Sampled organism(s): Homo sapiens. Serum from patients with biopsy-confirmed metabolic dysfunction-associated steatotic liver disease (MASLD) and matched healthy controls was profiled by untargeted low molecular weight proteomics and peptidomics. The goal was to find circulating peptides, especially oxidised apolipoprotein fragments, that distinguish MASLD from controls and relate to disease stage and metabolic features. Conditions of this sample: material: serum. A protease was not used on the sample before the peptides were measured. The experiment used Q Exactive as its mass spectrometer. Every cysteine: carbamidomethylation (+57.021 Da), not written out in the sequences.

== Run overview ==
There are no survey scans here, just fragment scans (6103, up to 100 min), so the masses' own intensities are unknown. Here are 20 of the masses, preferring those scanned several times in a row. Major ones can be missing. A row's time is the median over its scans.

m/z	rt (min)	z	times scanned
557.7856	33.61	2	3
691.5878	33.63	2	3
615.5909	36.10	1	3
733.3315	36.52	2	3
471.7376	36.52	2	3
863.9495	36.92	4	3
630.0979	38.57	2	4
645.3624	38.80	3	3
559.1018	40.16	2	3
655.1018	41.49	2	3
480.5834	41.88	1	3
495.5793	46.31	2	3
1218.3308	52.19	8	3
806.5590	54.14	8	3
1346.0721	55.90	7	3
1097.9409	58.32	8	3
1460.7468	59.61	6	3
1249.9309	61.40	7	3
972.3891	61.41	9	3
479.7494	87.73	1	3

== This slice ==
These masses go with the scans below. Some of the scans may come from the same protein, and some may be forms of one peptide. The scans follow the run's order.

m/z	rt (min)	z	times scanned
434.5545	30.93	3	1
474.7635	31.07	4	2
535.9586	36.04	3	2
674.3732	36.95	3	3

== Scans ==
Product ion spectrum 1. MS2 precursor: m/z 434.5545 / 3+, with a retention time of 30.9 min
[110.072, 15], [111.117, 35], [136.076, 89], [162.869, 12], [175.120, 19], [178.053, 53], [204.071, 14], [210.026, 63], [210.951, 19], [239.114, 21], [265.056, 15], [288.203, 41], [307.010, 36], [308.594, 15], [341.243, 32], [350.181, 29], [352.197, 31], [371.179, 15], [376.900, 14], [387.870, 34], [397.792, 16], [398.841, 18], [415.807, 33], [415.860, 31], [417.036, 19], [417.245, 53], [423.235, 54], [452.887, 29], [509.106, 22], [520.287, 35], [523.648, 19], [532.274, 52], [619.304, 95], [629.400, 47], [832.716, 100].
Fragment matches:
  619.30 y5
  136.08 immonium Y
  423.24 b4
  417.25 y3
  532.27 y4
  288.20 y2
  520.29 b5
  352.20 b3
  239.11 b2
  175.12 y1
  110.07 immonium H
Leading candidate: THLAPYSDELR (fairly confident)

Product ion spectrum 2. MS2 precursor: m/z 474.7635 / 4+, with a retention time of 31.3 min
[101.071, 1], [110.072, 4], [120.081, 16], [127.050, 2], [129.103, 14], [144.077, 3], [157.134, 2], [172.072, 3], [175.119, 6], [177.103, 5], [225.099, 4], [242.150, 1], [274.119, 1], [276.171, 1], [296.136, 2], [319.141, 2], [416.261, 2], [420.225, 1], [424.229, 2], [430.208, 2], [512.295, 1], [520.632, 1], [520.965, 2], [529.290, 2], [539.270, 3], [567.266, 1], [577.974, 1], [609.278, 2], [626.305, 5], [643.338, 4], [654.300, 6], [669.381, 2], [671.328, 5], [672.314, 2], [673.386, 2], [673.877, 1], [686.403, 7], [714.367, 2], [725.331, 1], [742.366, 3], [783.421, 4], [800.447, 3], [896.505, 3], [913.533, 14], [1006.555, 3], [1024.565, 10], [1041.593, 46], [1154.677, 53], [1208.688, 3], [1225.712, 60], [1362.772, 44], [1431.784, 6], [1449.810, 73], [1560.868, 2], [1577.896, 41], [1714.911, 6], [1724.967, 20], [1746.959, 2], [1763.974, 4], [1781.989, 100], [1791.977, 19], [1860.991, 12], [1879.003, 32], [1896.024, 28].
Fragment matches:
  1781.99 y15
  1449.81 y12
  1225.71 y10
  1154.68 y9
  1041.59 y8
  1362.77 y11
  1577.90 y13
  1896.02 precursor
  1724.97 y14
  120.08 immonium F
  913.53 y7
  1024.57 y8-NH3
  686.40 y5
  175.12 y1
  1431.78 y12-H2O
  654.30 b6-NH3
  671.33 b6
  783.42 y6-NH3
  225.10 SH internal
  1763.97 y15-H2O
  110.07 immonium H
  800.45 y6
  172.07 b2
  1208.69 y10-NH3
  742.37 b7
  896.51 y7-NH3
  144.08 a2
  296.14 SHA internal
  714.37 a7
  319.14 b3
  430.21 b4-NH3
  1560.87 y13-NH3
  669.38 y5-NH3
  424.23 KSHA internal
  416.26 y3
  725.33 b7-NH3
  512.30 NRQI internal
  101.07 immonium Q
  242.15 LQ internal
  420.23 GFKS internal
  276.17 FK internal
Leading candidate: NGFKSHALQLNNRQIR (confident)

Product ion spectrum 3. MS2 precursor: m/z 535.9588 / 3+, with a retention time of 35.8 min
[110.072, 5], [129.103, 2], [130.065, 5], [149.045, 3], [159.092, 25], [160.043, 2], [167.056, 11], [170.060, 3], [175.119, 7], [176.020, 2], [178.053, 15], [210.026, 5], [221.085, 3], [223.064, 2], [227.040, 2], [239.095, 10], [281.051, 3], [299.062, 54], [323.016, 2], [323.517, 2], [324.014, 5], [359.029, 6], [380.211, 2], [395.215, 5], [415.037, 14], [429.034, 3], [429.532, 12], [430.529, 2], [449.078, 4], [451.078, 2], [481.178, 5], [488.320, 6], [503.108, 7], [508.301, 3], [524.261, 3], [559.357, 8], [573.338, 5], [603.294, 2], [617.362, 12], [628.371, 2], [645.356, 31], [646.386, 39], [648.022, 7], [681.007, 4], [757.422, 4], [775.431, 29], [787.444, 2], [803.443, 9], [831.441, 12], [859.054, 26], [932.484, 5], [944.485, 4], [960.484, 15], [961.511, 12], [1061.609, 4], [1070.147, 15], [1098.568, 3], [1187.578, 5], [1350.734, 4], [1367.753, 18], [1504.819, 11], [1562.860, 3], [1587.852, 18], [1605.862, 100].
Fragment matches:
  1605.86 precursor
  646.39 y6
  645.36 b5
  775.43 y7
  159.09 immonium W
  1367.75 y11
  960.48 b7
  617.36 a5
  831.44 b6
  961.51 y8
  1504.82 y12
  803.44 a6
  559.36 y5
  175.12 y1
  488.32 y4
  1187.58 b10-H2O
  932.48 a7
  110.07 immonium H
  395.22 b3
  944.49 y8-NH3
  1350.73 y11-NH3
  757.42 y7-H2O
  508.30 b4
  1098.57 y9
  524.26 b8++
  603.29 b10++
  628.37 y6-H2O
Leading candidate: THRIHWESASLLR (confident)

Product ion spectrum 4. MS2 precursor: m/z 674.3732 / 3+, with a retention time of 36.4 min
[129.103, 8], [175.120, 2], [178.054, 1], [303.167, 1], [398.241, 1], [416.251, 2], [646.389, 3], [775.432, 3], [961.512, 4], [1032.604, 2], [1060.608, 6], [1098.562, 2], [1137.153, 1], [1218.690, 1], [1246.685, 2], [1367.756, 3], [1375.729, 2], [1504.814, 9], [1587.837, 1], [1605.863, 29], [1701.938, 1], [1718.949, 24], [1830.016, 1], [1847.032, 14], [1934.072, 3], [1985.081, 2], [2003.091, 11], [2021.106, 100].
Compared with scan 3, the neutral mass is about 415.24 Da heavier. Recurring here: that scan's y1, y6, y7, y8, y9, y11 and y12. Shifted by that mass: that scan's b5 to 1060.61 (b9 here), b6 to 1246.69 (b10 here), b7 to 1375.73 (b11 here).
Fragment matches:
  2021.11 precursor
  1605.86 y13
  1718.95 y14
  1847.03 y15
  1504.81 y12
  1060.61 b9
  961.51 y8
  1934.07 y16
  775.43 y7
  1367.76 y11
  646.39 y6
  1098.56 y9
  1375.73 b11
  416.25 b4
  1246.69 b10
  175.12 y1
  1032.60 a9
  1830.02 y15-NH3
  1218.69 a10
  398.24 b4-H2O
  303.17 b3
Leading candidate: SSKITHRIHWESASLLR (confident)

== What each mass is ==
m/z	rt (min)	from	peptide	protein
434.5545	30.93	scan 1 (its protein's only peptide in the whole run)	THLAPYSDELR	APOA1 (rests on one peptide)
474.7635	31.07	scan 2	NGFKSHALQLNNRQIR	C4A (or a close relative)
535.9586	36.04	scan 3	THRIHWESASLLR	C3
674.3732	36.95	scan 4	SSKITHRIHWESASLLR	C3

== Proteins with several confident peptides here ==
- Scans 3 and 4: 2 peptides of Complement C3 (C3, P01024). These scans cover residues 1304-1320 of its 1663 residues.